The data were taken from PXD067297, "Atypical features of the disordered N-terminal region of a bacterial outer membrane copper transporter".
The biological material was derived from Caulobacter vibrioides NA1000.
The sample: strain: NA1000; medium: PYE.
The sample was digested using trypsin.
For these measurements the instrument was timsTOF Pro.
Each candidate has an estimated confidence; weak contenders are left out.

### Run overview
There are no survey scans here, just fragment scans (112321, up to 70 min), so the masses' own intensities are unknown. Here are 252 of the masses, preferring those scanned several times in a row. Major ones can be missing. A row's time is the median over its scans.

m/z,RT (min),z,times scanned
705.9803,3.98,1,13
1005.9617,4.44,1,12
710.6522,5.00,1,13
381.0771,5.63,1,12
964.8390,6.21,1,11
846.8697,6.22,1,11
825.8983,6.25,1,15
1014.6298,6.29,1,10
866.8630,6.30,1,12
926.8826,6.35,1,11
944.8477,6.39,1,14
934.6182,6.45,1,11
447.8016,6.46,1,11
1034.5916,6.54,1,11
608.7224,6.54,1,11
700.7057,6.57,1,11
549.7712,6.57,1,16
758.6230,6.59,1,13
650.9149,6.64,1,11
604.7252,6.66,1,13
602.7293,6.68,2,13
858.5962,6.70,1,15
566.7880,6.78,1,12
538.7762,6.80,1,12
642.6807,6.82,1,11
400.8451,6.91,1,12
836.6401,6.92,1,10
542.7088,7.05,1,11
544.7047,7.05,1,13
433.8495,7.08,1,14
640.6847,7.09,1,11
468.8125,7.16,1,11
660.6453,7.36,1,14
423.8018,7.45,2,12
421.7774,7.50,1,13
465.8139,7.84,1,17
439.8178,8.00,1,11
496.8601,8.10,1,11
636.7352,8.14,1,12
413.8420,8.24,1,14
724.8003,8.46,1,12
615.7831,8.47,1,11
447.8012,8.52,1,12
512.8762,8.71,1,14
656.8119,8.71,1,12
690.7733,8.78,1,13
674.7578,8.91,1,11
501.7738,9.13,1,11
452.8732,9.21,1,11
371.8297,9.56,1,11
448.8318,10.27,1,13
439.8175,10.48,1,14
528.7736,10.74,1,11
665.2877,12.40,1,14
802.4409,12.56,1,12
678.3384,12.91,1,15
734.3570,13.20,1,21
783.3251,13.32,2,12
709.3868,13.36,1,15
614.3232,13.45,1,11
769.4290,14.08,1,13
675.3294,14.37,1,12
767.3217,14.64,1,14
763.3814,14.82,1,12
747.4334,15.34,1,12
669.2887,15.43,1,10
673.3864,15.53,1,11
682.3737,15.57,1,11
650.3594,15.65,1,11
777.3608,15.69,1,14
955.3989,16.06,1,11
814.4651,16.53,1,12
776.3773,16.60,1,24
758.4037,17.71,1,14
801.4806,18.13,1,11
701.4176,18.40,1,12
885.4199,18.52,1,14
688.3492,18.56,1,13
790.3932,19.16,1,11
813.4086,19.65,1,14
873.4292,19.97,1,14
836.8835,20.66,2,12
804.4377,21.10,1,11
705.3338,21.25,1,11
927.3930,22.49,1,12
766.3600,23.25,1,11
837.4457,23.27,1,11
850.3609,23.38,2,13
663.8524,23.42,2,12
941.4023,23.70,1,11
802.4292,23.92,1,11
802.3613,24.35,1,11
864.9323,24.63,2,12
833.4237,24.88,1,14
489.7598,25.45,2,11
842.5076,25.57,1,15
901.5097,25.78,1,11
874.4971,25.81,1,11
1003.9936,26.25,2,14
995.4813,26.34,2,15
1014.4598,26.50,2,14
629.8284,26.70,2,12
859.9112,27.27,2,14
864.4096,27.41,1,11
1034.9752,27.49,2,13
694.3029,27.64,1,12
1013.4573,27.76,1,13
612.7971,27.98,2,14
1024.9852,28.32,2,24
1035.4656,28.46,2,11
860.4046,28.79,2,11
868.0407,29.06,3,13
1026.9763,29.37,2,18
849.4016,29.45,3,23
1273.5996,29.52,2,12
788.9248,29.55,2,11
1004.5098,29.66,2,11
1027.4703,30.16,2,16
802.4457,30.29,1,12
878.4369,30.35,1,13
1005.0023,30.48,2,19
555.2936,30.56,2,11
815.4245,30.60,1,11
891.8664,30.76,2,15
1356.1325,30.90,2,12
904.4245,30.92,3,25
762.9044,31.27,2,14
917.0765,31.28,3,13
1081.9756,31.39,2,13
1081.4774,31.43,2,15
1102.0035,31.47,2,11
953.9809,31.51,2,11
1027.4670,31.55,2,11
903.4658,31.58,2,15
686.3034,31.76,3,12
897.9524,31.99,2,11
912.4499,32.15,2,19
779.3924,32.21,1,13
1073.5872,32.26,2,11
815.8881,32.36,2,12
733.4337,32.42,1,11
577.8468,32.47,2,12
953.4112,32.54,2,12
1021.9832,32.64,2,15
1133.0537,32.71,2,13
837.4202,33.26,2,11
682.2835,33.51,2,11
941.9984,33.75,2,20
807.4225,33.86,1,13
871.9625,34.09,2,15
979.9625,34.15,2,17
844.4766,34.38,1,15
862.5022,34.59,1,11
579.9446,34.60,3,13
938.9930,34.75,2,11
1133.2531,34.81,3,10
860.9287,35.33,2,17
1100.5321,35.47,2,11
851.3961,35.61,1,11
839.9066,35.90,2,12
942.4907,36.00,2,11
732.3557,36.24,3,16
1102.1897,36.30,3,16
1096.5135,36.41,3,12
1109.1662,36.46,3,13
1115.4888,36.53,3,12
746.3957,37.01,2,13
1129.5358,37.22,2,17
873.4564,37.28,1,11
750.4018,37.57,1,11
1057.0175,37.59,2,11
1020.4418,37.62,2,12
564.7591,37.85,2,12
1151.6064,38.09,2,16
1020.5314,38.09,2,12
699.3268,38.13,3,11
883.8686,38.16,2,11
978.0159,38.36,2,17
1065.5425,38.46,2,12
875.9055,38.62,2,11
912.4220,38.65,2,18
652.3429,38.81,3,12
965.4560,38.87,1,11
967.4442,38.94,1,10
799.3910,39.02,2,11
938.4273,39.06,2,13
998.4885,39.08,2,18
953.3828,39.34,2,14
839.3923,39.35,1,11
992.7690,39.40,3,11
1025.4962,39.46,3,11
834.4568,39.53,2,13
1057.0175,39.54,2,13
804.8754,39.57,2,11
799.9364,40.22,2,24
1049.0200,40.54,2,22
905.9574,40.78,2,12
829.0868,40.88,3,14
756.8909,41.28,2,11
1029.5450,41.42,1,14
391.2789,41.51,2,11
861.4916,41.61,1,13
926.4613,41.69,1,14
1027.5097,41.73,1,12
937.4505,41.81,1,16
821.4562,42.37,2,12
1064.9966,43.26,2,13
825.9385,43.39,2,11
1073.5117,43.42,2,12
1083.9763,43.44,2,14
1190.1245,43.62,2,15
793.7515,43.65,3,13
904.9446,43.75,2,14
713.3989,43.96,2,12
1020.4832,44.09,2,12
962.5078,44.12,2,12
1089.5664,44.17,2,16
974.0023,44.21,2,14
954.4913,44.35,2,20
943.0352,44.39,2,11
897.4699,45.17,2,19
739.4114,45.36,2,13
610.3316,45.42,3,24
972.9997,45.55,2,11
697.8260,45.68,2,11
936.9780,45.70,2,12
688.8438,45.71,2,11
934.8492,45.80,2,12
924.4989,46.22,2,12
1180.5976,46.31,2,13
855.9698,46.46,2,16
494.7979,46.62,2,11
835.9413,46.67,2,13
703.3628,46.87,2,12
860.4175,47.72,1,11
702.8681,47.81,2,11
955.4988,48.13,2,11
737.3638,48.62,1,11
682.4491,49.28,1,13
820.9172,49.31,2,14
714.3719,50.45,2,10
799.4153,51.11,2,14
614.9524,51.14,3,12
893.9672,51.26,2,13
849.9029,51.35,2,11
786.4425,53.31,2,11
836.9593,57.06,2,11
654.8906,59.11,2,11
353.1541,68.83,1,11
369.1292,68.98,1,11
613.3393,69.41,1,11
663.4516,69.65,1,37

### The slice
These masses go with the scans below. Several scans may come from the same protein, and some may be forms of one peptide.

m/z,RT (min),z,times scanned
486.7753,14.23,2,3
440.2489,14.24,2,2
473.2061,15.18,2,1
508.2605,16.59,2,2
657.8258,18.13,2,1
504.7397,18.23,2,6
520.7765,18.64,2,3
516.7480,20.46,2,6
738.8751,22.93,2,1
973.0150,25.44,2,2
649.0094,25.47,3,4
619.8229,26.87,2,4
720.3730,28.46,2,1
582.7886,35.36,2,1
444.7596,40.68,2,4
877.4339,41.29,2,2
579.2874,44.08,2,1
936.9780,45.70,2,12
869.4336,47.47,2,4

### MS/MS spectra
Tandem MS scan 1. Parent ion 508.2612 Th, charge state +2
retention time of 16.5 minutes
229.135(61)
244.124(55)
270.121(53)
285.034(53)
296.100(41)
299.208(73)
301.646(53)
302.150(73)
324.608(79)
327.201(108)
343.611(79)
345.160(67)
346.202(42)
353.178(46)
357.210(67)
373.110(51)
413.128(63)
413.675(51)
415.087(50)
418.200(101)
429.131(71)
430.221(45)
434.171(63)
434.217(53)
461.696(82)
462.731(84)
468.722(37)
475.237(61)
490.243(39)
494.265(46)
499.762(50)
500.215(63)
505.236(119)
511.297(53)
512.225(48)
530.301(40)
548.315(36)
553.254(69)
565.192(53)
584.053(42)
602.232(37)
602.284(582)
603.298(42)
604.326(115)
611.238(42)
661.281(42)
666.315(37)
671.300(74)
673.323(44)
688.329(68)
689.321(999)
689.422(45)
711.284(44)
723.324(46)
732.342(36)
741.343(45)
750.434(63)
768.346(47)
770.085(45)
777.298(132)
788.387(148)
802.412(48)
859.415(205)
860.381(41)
Identified fragments:
  418.200 y4
  505.236 y5 +S
  602.284 y6 +P
  301.646 y6^2+
  689.321 y7 +S
  345.160 y7^2+
  788.387 y8 +V
  859.415 y9 +A
  430.221 y9^2+
  327.201 b4
  511.297 b6 +SP
  671.300 y7-H2O
  299.208 a4
  357.210 int VAVS
Call: GVAVSPSGEGR (confident, 99%)

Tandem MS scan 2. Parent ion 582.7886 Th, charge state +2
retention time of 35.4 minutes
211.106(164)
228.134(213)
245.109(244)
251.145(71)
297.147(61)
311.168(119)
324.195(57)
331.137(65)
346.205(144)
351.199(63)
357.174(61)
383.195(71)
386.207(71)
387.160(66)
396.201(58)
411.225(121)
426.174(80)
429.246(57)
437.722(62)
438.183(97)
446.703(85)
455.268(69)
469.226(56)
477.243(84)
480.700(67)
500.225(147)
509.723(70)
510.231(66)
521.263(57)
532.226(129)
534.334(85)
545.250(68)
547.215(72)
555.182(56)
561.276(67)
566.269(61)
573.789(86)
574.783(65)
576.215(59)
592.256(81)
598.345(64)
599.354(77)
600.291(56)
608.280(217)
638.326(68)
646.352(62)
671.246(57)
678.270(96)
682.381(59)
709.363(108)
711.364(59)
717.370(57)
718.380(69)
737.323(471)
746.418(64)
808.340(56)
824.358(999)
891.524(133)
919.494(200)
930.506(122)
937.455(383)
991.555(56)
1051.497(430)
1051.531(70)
Identified fragments:
  346.205 y3 +AQK
  477.243 y4 +M
  608.280 y5 +M
  737.323 y6 +Q(deam)
  824.358 y7 +S
  937.455 y8 +L
  469.226 y8^2+
  1051.497 y9 +N
  228.134 b2 +LN
  211.106 b2-NH3
  324.195 b3-NH3
  411.225 b4-NH3
  573.789 p-H2O^2+
Call: LNLSQ(deam)MMAQK (confident, 99%)

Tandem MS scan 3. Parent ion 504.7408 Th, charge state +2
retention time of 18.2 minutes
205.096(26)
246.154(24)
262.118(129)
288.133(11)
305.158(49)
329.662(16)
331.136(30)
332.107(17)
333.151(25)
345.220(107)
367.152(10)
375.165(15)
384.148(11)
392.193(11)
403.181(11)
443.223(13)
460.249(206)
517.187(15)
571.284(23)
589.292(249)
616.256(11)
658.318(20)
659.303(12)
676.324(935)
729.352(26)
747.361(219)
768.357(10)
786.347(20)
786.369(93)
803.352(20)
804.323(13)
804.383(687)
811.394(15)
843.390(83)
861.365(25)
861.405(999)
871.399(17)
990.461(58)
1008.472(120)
Identified fragments:
  246.154 y2 +AR
  345.220 y3 +V
  460.249 y4 +D
  589.292 y5 +E
  676.324 y6 +S
  747.361 y7 +A
  804.383 y8 +G
  861.405 y9 +G
  205.096 b2 +FG
  262.118 b3 +G
  333.151 b4 +A
  443.223 y4-NH3
  571.284 y5-H2O
  658.318 y6-H2O
  659.303 y6-NH3
  329.662 y6-H2O^2+
  729.352 y7-H2O
  786.369 y8-H2O
  843.390 y9-H2O
  305.158 a4
  1008.472 p
  332.107 int SED
Call: FGGASEDVAR (confident, 99%)

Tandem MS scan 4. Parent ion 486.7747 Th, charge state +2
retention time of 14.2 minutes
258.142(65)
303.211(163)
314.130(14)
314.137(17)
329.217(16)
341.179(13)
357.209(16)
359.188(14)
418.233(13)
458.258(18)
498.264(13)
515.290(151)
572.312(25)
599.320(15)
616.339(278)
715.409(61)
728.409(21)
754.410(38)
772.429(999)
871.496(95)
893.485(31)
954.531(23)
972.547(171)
Identified fragments:
  303.211 y2 +KR
  418.233 y3 +D
  515.290 y4 +P
  616.339 y5 +T
  715.409 y6 +V
  772.429 y7 +G
  871.496 y8 +V
  258.142 b3 +TVG
  357.209 b4 +V
  458.258 b5 +T
  498.264 y4-NH3
  599.320 y5-NH3
  754.410 y7-H2O
  329.217 a4
  972.547 p
  341.179 int PDK
Call: TVGVTPDKR (confident, 99%)

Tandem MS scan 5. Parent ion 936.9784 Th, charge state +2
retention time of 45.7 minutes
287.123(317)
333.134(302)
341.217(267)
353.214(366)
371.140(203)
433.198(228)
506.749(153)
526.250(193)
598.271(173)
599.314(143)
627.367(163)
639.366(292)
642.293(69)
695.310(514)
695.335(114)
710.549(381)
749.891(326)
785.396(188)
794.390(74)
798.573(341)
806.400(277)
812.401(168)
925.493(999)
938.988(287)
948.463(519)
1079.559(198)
Identified fragments:
  433.198 y4
  695.335 y6 +VY
  794.390 y7 +V
  948.463 y9 +PG
  642.293 b6
  812.401 b8 +GI
  925.493 b9 +I
  1079.559 b11 +PG
  639.366 b13^2+ +VV
  806.400 b16-NH3^2+
  353.214 int PGVV
Call: AGHVNYGIIPGVVYTSPE (probable, 90%)

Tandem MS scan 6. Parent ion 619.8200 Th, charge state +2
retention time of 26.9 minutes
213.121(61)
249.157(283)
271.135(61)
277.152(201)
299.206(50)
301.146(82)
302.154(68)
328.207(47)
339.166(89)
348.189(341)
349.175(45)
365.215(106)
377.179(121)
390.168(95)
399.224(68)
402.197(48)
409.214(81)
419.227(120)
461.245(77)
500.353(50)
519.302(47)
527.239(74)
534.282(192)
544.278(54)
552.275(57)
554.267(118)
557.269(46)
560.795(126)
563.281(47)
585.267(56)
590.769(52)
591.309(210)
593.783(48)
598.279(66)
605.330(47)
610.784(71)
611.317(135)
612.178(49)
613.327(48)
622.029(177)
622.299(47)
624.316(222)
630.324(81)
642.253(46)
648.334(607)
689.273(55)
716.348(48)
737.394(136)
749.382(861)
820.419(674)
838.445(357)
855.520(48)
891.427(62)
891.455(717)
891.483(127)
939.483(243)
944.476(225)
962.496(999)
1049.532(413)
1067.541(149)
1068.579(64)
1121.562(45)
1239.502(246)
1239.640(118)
Identified fragments:
  365.215 y3 +FAK
  749.382 y7
  820.419 y8 +A
  891.455 y9 +A
  962.496 y10 +A
  563.281 y11^2+ +Y
  277.152 b2 +LY
  348.189 b3 +A
  419.227 b4 +A
  591.309 b6 +AT
  648.334 b7 +G
  402.197 y8-NH3^2+
  944.476 y10-H2O
  554.267 y11-H2O^2+
  630.324 b7-H2O
  249.157 a2
  611.317 p-NH3^2+
  377.179 int YAAA
Call: LYAAATGPEFAK (confident, 99%)

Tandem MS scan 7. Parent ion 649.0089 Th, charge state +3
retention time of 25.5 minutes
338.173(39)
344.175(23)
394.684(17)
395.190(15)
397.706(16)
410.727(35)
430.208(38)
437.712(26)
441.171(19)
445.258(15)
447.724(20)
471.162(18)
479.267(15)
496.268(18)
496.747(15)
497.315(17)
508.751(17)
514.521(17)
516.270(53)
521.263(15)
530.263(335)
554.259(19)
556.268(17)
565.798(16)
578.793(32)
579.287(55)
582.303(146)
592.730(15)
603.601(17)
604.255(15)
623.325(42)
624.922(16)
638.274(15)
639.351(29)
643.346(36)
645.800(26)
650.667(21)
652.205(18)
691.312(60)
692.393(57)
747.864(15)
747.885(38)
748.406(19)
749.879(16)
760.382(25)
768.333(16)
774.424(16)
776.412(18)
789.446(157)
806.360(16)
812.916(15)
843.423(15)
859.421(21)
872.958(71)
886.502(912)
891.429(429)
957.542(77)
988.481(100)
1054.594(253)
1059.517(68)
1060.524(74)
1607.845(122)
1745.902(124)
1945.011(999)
Identified fragments:
  496.268 y4
  692.393 y6 +PV
  789.446 y7 +P
  886.502 y8 +P
  957.542 y9 +A
  479.267 y9^2+
  1054.594 y10 +P
  747.885 y14^2+
  1607.845 y15 +I
  872.958 y16^2+ +H
  582.303 y16^3+
  639.351 b6
  776.412 b7 +H
  891.429 b8 +D
  988.481 b9 +P
  1059.517 b10 +A
  530.263 b10^2+
  578.793 b11^2+ +P
  521.263 b10-H2O^2+
  748.406 a7
  643.346 p-NH3^3+
  1945.011 p
  441.171 int TSHD
  1060.524 b10 M+1
Call: TVHITSHDPAPPPVSYVK (confident, 99%)

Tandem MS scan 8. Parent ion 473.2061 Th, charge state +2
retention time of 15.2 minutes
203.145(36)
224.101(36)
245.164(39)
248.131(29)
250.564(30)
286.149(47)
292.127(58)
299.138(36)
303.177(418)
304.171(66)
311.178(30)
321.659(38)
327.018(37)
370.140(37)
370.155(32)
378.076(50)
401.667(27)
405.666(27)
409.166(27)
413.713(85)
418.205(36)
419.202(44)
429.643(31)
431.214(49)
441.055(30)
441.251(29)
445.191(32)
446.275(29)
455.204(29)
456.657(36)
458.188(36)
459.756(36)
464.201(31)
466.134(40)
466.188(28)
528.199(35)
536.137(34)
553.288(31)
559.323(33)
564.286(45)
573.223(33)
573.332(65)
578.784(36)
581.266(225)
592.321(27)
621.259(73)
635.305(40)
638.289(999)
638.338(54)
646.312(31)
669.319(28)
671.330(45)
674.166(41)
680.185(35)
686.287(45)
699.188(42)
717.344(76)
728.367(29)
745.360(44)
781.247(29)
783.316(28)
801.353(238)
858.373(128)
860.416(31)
Identified fragments:
  303.177 y2 +QR
  418.205 y3 +D
  581.266 y4 +Y
  638.289 y5 +G
  801.353 y6 +Y
  858.373 y7 +G
  286.149 y2-NH3
  621.259 y5-NH3
  464.201 p-H2O^2+
Call: SGYGYDQR (confident, 99%)

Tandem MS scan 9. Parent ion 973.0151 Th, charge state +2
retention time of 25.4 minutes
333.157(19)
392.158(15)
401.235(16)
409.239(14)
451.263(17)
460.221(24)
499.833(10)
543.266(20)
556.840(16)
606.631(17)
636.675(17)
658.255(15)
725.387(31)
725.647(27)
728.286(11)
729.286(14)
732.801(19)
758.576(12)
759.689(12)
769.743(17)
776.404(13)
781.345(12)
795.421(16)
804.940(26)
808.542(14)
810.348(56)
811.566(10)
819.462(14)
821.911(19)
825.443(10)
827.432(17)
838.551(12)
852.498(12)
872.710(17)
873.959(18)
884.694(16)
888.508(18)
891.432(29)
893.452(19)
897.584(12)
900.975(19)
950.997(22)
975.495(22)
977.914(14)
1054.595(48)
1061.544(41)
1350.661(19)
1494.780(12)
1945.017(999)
Same neutral mass as scan 7, in a different charge state and at about the same time. Recurring here: that scan's b7, b8 and y10.
Identified fragments:
  409.239 y3 +YVK
  1054.595 y10
  1494.780 y14
  451.263 b4
  776.404 b7 +TSH
  891.432 b8 +D
  1350.661 b13
  725.387 b14^2+ +V
  795.421 y15-H2O^2+
  1945.017 p
Call: TVHITSHDPAPPPVSYVK (possible, 50%)

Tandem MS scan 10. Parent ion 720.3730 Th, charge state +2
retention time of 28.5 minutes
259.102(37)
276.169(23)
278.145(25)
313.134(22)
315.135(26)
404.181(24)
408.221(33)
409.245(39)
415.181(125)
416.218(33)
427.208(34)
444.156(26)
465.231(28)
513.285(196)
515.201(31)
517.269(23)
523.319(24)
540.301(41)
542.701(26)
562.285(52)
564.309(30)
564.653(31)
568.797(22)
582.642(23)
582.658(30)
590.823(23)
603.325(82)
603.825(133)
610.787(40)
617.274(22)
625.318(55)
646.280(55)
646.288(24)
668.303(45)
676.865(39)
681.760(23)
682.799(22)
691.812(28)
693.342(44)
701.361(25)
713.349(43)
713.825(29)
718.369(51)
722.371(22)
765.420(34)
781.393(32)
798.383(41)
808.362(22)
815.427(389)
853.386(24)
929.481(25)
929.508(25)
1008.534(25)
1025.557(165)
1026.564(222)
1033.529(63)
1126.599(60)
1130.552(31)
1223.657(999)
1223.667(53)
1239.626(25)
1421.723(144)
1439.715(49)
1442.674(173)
Identified fragments:
  562.285 y5
  718.369 y7 +GV
  815.427 y8 +P
  408.221 y8^2+
  1025.557 y10 +PL
  513.285 y10^2+
  1126.599 y11 +T
  1223.667 y12 +P
  676.865 y13^2+ +E
  415.181 b4
  625.318 b6 +PL
  722.371 b7 +P
  1008.534 y10-NH3
  603.325 y12-H2O^2+
  603.825 y12-NH3^2+
  409.245 int PTPL
Call: SEPTPLPGVSVDNK (confident, 99%)

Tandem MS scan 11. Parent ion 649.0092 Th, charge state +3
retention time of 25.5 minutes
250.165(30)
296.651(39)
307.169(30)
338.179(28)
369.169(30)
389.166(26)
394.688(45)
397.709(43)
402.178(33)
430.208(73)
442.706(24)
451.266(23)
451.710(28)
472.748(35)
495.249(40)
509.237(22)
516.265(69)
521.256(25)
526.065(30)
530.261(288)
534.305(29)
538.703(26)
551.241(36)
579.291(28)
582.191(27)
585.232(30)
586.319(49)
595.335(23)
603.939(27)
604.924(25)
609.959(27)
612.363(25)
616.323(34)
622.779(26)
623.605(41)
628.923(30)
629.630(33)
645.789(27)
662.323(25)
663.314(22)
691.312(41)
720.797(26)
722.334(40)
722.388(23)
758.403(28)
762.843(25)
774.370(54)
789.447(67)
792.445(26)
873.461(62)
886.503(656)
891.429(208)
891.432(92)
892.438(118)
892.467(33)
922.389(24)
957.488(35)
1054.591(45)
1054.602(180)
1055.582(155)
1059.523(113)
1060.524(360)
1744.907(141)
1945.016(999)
Same precursor as scan 7 and at about the same time. The peaks in common include that scan's b8, b10, b10^2+, y7, y8 and y10.
Identified fragments:
  595.335 y5
  789.447 y7 +PP
  886.503 y8 +P
  1054.591 y10 +PA
  1744.907 y16
  338.179 b3 +TVH
  451.266 b4 +I
  891.432 b8
  1059.523 b10 +PA
  530.261 b10^2+
  534.305 b5-H2O
  758.403 b7-H2O
  521.256 b10-H2O^2+
  1945.016 p
Call: TVHITSHDPAPPPVSYVK (probable, 90%)

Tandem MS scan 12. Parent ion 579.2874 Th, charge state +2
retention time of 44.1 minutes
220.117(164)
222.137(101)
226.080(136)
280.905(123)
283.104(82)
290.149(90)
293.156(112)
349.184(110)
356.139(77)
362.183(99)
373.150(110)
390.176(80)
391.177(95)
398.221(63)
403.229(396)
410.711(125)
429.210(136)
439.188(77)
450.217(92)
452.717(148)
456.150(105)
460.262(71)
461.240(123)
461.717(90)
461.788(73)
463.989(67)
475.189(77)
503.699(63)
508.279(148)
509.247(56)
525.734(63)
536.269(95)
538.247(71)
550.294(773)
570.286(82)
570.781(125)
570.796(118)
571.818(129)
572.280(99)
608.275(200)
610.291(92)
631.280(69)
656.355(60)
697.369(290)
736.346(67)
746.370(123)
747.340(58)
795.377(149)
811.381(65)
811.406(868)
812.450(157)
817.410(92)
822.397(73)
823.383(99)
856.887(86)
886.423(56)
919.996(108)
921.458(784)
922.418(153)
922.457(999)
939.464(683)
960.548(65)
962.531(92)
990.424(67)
Identified fragments:
  290.149 y2 +DR
  403.229 y3 +L
  550.294 y4 +F
  697.369 y5 +F
  349.184 y5^2+
  811.406 y6 +N
  939.464 y7 +Q
  608.275 b5
  921.458 y7-H2O
  461.240 y7-H2O^2+
  461.717 y7-NH3^2+
  570.286 p-H2O^2+
  570.781 p-NH3^2+
  390.176 int FQN
Call: AFQNFFLDR (confident, 99%)

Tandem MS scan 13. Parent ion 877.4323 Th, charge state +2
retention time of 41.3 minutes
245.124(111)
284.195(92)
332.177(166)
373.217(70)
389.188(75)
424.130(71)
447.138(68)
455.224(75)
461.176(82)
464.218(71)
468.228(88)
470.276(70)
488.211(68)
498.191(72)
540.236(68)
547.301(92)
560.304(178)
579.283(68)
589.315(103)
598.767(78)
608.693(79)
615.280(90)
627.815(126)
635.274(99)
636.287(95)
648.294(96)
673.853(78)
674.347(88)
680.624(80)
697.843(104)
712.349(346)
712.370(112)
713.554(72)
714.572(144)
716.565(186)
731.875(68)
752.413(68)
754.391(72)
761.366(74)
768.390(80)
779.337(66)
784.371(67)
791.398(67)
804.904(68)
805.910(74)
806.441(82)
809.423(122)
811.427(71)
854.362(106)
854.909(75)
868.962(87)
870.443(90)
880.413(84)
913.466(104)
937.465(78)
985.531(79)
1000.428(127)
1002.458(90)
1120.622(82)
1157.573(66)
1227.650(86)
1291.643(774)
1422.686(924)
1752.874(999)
Identified fragments:
  332.177 y3 +IAE
  635.274 y6 +GDM
  1002.458 y10
  284.195 b3 +ILG
  752.413 b7
  809.423 b8 +G
  560.304 b11^2+ +PNV
  1291.643 b13 +GD
  1422.686 b14 +M
  768.390 b15^2+ +I
  1227.650 b13-CH4SO
Call: ILGAHM(ox)IGPNVGDMIAE (likely, 80%)

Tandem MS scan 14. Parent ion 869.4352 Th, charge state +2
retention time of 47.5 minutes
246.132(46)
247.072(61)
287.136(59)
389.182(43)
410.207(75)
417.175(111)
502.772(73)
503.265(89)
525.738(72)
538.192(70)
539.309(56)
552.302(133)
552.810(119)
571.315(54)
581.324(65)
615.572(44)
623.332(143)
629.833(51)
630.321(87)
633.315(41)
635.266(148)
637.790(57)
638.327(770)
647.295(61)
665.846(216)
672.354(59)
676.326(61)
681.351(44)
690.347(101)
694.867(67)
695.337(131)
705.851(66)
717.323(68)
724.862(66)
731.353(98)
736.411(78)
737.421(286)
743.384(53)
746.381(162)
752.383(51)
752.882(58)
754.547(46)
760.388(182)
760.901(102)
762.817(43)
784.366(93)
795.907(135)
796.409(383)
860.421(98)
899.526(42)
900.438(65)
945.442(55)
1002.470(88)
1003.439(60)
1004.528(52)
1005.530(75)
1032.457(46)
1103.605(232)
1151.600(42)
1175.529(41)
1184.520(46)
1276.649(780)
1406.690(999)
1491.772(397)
Identified fragments:
  635.266 y6
  945.442 y9 +PNV
  1002.470 y10 +G
  623.332 b6
  736.411 b7 +I
  1004.528 b10 +GPN
  502.772 b10^2+
  1103.605 b11 +V
  552.302 b11^2+
  638.327 b13^2+ +GD
  1406.690 b14 +M
  760.388 b15^2+ +I
  795.907 b16^2+ +A
  695.337 b14-NH3^2+
  860.421 p-H2O^2+
  247.072 int DM
  417.175 int GDMI
Call: ILGAHMIGPNVGDMIAE (confident, 99%)

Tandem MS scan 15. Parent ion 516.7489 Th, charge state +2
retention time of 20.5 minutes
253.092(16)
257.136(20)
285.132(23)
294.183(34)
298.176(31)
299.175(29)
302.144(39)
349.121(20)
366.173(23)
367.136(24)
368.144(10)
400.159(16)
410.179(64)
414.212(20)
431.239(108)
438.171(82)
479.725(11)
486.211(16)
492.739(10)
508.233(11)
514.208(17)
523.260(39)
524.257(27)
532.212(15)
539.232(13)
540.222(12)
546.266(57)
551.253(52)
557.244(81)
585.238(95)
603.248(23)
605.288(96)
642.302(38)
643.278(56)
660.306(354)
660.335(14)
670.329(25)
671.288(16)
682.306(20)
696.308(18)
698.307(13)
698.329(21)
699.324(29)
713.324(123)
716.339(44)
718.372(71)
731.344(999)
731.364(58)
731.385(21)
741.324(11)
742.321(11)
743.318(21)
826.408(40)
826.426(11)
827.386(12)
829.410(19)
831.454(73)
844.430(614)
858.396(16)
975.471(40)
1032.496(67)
Identified fragments:
  294.183 y2 +FK
  431.239 y3 +H
  546.266 y4 +D
  660.306 y5 +N
  731.344 y6 +A
  366.173 y6^2+
  844.430 y7 +I
  975.471 y8 +M
  414.212 y3-NH3
  642.302 y5-H2O
  643.278 y5-NH3
  826.426 y7-H2O
  479.725 y8-NH3^2+
  585.238 b6-NH3
  508.233 p-NH3^2+
  1032.496 p
  253.092 int DH
  285.132 int HF
  367.136 int NDH
  400.159 int DHF
  438.171 int ANDH
Call: GMIANDHFK (confident, 99%)

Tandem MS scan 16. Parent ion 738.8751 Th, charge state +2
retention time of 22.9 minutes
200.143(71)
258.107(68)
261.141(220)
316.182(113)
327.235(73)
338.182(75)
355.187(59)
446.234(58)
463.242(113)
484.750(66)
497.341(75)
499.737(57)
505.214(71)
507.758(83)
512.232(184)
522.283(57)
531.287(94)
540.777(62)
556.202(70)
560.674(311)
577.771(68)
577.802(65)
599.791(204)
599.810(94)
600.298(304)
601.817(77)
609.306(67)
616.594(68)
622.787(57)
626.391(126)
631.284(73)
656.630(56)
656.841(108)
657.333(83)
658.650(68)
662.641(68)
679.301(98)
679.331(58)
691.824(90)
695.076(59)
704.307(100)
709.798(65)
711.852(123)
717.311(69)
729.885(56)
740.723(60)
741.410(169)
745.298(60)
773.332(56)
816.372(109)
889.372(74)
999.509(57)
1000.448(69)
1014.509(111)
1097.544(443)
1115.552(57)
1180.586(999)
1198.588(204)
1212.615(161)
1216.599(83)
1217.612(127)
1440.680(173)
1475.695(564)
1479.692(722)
Identified fragments:
  261.141 y2 +LE
  463.242 y4 +TT
  679.301 y6 +SE
  497.341 b5
  626.391 b6 +E
  741.410 b7 +D
  1014.509 b10 +GSE
  507.758 b10^2+
  1115.552 b11 +T
  1216.599 b12 +T
  631.284 y12-NH3^2+
  1097.544 b11-H2O
  1198.588 b12-H2O
  599.810 b12-H2O^2+
  600.298 b12-NH3^2+
  656.841 b13-NH3^2+
  327.235 int VVK
Call: VVVKAEDGSETTLE (confident, 99%)

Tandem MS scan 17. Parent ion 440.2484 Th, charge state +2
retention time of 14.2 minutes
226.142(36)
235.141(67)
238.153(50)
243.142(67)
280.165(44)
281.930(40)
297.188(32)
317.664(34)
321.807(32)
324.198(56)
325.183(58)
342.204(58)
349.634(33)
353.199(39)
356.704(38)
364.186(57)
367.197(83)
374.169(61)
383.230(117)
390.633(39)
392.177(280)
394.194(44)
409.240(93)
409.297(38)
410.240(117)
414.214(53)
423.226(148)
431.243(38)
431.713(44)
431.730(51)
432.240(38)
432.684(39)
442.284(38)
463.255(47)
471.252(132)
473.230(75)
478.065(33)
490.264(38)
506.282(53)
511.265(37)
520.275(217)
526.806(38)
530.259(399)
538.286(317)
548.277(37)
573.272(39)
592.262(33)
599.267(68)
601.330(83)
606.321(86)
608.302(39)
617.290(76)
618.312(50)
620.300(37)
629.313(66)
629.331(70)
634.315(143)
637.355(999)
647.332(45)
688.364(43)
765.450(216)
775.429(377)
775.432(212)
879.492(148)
Identified fragments:
  409.240 y3 +YVK
  538.286 y4 +E
  637.355 y5 +V
  765.450 y6 +K
  383.230 y6^2+
  243.142 b2 +NK
  471.252 b4 +VE
  634.315 b5 +Y
  317.664 b5^2+
  367.197 b6^2+ +V
  520.275 y4-H2O
  324.198 b3-H2O
  325.183 b3-NH3
  617.290 b5-NH3
  606.321 a5
  431.243 p-H2O^2+
  431.730 p-NH3^2+
  879.492 p
Call: NKVEYVK (confident, 99%)

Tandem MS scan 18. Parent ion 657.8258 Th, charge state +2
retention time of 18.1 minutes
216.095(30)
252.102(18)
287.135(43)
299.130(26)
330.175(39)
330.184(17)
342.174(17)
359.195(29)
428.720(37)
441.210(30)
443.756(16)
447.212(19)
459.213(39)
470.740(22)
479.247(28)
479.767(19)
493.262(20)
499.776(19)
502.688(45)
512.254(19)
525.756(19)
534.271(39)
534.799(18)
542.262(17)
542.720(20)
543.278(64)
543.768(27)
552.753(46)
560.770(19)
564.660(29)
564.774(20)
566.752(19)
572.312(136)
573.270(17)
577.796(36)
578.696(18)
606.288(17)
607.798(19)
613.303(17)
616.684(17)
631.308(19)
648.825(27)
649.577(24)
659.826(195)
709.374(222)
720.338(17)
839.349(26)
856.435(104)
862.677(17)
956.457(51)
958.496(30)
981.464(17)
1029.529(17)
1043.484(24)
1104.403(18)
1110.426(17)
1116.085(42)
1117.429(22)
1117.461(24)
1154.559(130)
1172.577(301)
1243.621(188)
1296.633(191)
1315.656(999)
Identified fragments:
  572.312 y5
  709.374 y6 +H
  856.435 y7 +F
  428.720 y7^2+
  479.247 y8^2+ +T
  543.278 y10^2+ +GA
  1172.577 y11 +S
  1243.621 y12 +A
  287.135 b4
  459.213 b6 +AT
  606.288 b7 +F
  956.457 b10 +HNV
  1043.484 b11 +S
  342.174 y3-NH3
  470.740 y8-NH3^2+
  534.271 y10-H2O^2+
  1154.559 y11-H2O
  577.796 y11-H2O^2+
  613.303 y12-H2O^2+
  441.210 b6-H2O
  648.825 p-H2O^2+
  216.095 int ASG
Call: AASGATFHNVSPR (confident, 99%)

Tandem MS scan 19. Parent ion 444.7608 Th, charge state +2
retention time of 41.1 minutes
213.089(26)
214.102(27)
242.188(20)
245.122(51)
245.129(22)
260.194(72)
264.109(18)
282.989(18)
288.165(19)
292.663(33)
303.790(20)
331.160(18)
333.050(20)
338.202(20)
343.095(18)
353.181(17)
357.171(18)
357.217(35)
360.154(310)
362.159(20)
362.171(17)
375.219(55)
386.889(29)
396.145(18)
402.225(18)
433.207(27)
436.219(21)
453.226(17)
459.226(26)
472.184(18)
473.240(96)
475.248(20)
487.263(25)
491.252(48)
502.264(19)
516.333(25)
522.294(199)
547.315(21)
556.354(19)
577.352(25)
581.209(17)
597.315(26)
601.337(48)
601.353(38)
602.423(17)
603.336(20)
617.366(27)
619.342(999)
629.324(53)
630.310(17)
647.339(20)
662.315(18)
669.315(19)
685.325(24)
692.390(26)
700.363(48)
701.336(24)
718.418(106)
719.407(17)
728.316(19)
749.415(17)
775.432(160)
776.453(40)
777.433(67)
Identified fragments:
  260.194 y2 +LK
  375.219 y3 +D
  522.294 y4 +F
  619.342 y5 +P
  718.418 y6 +V
  775.432 y7 +G
  629.324 b6
  357.217 y3-H2O
  601.337 y5-H2O
  242.188 a3
  245.129 int PF
  360.154 int PFD
  473.240 int PFDL
Call: LGVPFDLK (confident, 99%)

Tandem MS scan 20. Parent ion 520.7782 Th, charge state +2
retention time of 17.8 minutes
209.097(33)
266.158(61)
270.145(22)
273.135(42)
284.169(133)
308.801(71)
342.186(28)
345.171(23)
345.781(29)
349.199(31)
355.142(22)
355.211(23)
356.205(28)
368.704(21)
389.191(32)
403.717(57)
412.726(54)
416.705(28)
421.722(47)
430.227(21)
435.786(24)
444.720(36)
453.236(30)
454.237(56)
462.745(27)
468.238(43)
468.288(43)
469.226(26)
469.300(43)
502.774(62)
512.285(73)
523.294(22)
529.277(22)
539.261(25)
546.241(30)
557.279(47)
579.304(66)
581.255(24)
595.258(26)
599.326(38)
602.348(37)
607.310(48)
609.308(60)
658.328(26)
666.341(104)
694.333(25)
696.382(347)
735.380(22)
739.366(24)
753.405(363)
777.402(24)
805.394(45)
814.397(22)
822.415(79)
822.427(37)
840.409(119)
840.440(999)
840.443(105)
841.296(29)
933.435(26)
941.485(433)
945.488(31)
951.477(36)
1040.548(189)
Identified fragments:
  284.169 y2 +HK
  355.211 y3 +A
  468.288 y4 +L
  599.326 y5 +M
  696.382 y6 +P
  753.405 y7 +G
  840.440 y8 +S
  941.485 y9 +T
  345.171 b4
  266.158 y2-H2O
  822.427 y8-H2O
  270.145 b3-H2O
  739.366 b8-H2O
  1040.548 p
Call: VTSGPMLAHK (confident, 99%)

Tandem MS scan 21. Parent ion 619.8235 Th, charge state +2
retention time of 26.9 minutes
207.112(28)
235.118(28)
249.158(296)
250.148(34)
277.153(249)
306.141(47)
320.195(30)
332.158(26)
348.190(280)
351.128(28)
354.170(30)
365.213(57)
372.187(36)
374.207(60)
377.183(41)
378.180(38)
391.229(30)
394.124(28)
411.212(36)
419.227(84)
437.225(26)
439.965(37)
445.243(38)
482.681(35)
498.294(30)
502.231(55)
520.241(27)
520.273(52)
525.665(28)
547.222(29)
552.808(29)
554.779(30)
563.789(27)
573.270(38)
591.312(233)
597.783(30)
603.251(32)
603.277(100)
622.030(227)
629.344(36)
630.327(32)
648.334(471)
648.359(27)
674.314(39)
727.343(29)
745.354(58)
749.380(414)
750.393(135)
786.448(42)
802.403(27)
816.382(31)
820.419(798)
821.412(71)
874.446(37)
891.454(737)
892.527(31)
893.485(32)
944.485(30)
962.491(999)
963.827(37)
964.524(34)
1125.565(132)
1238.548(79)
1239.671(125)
Same precursor as scan 6 and at about the same time. Recurring here: that scan's b4, b6, b7, y3, y7, y8, y9 and y10.
Identified fragments:
  365.213 y3 +FAK
  749.380 y7
  820.419 y8 +A
  891.454 y9 +A
  962.491 y10 +A
  1125.565 y11 +Y
  277.153 b2 +LY
  348.190 b3 +A
  419.227 b4 +A
  591.312 b6 +AT
  648.334 b7 +G
  802.403 y8-H2O
  437.225 y9-H2O^2+
  944.485 y10-H2O
  630.327 b7-H2O
  249.158 a2
  320.195 a3
  306.141 int YAA
  377.183 int YAAA
Call: LYAAATGPEFAK (confident, 99%)

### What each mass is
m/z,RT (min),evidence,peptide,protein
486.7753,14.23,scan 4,TVGVTPDKR,Dihydrolipoyl dehydrogenase (A0A0H3C3C8)
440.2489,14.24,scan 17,NKVEYVK,Dihydrolipoyl dehydrogenase (A0A0H3C3C8)
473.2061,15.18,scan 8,SGYGYDQR,idhA
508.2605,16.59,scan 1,GVAVSPSGEGR,Pyocin large subunit family protein (A0A0H3CE66)
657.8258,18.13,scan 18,AASGATFHNVSPR,NADP+-dependent gamma-glutamyl-gamma-aminobutyraldehyde dehydrogenase (A0A0H3CB65)
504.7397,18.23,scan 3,FGGASEDVAR,Dihydrolipoyl dehydrogenase (A0A0H3C3C8)
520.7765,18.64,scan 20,VTSGPMLAHK,Dihydrolipoyl dehydrogenase (A0A0H3C3C8)
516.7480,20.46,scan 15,GMIANDHFK,Dihydrolipoyl dehydrogenase (A0A0H3C3C8)
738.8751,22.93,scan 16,VVVKAEDGSETTLE,Dihydrolipoyl dehydrogenase (A0A0H3C3C8)
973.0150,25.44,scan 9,TVHITSHDPAPPPVSYVK (uncertain),"idhA, if the peptide is right"
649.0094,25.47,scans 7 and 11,TVHITSHDPAPPPVSYVK,idhA
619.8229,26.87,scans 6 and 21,LYAAATGPEFAK,Dihydrolipoyl dehydrogenase (A0A0H3C3C8)
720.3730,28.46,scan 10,SEPTPLPGVSVDNK,Dihydrolipoyl dehydrogenase (A0A0H3C3C8)
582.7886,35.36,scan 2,LNLSQ(deam)MMAQK,Dihydrolipoyl dehydrogenase (A0A0H3C3C8)
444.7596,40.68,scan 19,LGVPFDLK,Glutathione S-transferase (A0A0H3C8D0)
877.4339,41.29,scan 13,ILGAHM(ox)IGPNVGDMIAE (uncertain),"Dihydrolipoyl dehydrogenase (A0A0H3C3C8), if the peptide is right"
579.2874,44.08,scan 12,AFQNFFLDR,idhA
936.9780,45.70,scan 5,AGHVNYGIIPGVVYTSPE,Dihydrolipoyl dehydrogenase (A0A0H3C3C8)
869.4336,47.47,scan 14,ILGAHMIGPNVGDMIAE,Dihydrolipoyl dehydrogenase (A0A0H3C3C8)

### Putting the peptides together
- Scans 2, 3, 4, 5, 6, 10, 14, 15, 16, 17, 20 and 21: 11 peptides of Dihydrolipoyl dehydrogenase (CCNA_00346, A0A0H3C3C8). These scans cover residues 59-70, 79-88, 106-112, 123-136, 146-159, 285-302, 314-323, 339-356, 408-424 and 431-440 of its 466 residues. Scan 13 may belong here too.
- Scans 7, 8, 11 and 12: 3 peptides of Myo-inositol 2-dehydrogenase IdhA (idhA, A0A0H3C7V9). These scans cover residues 144-161, 230-237 and 269-277 of its 328 residues. Scan 9 may belong here too.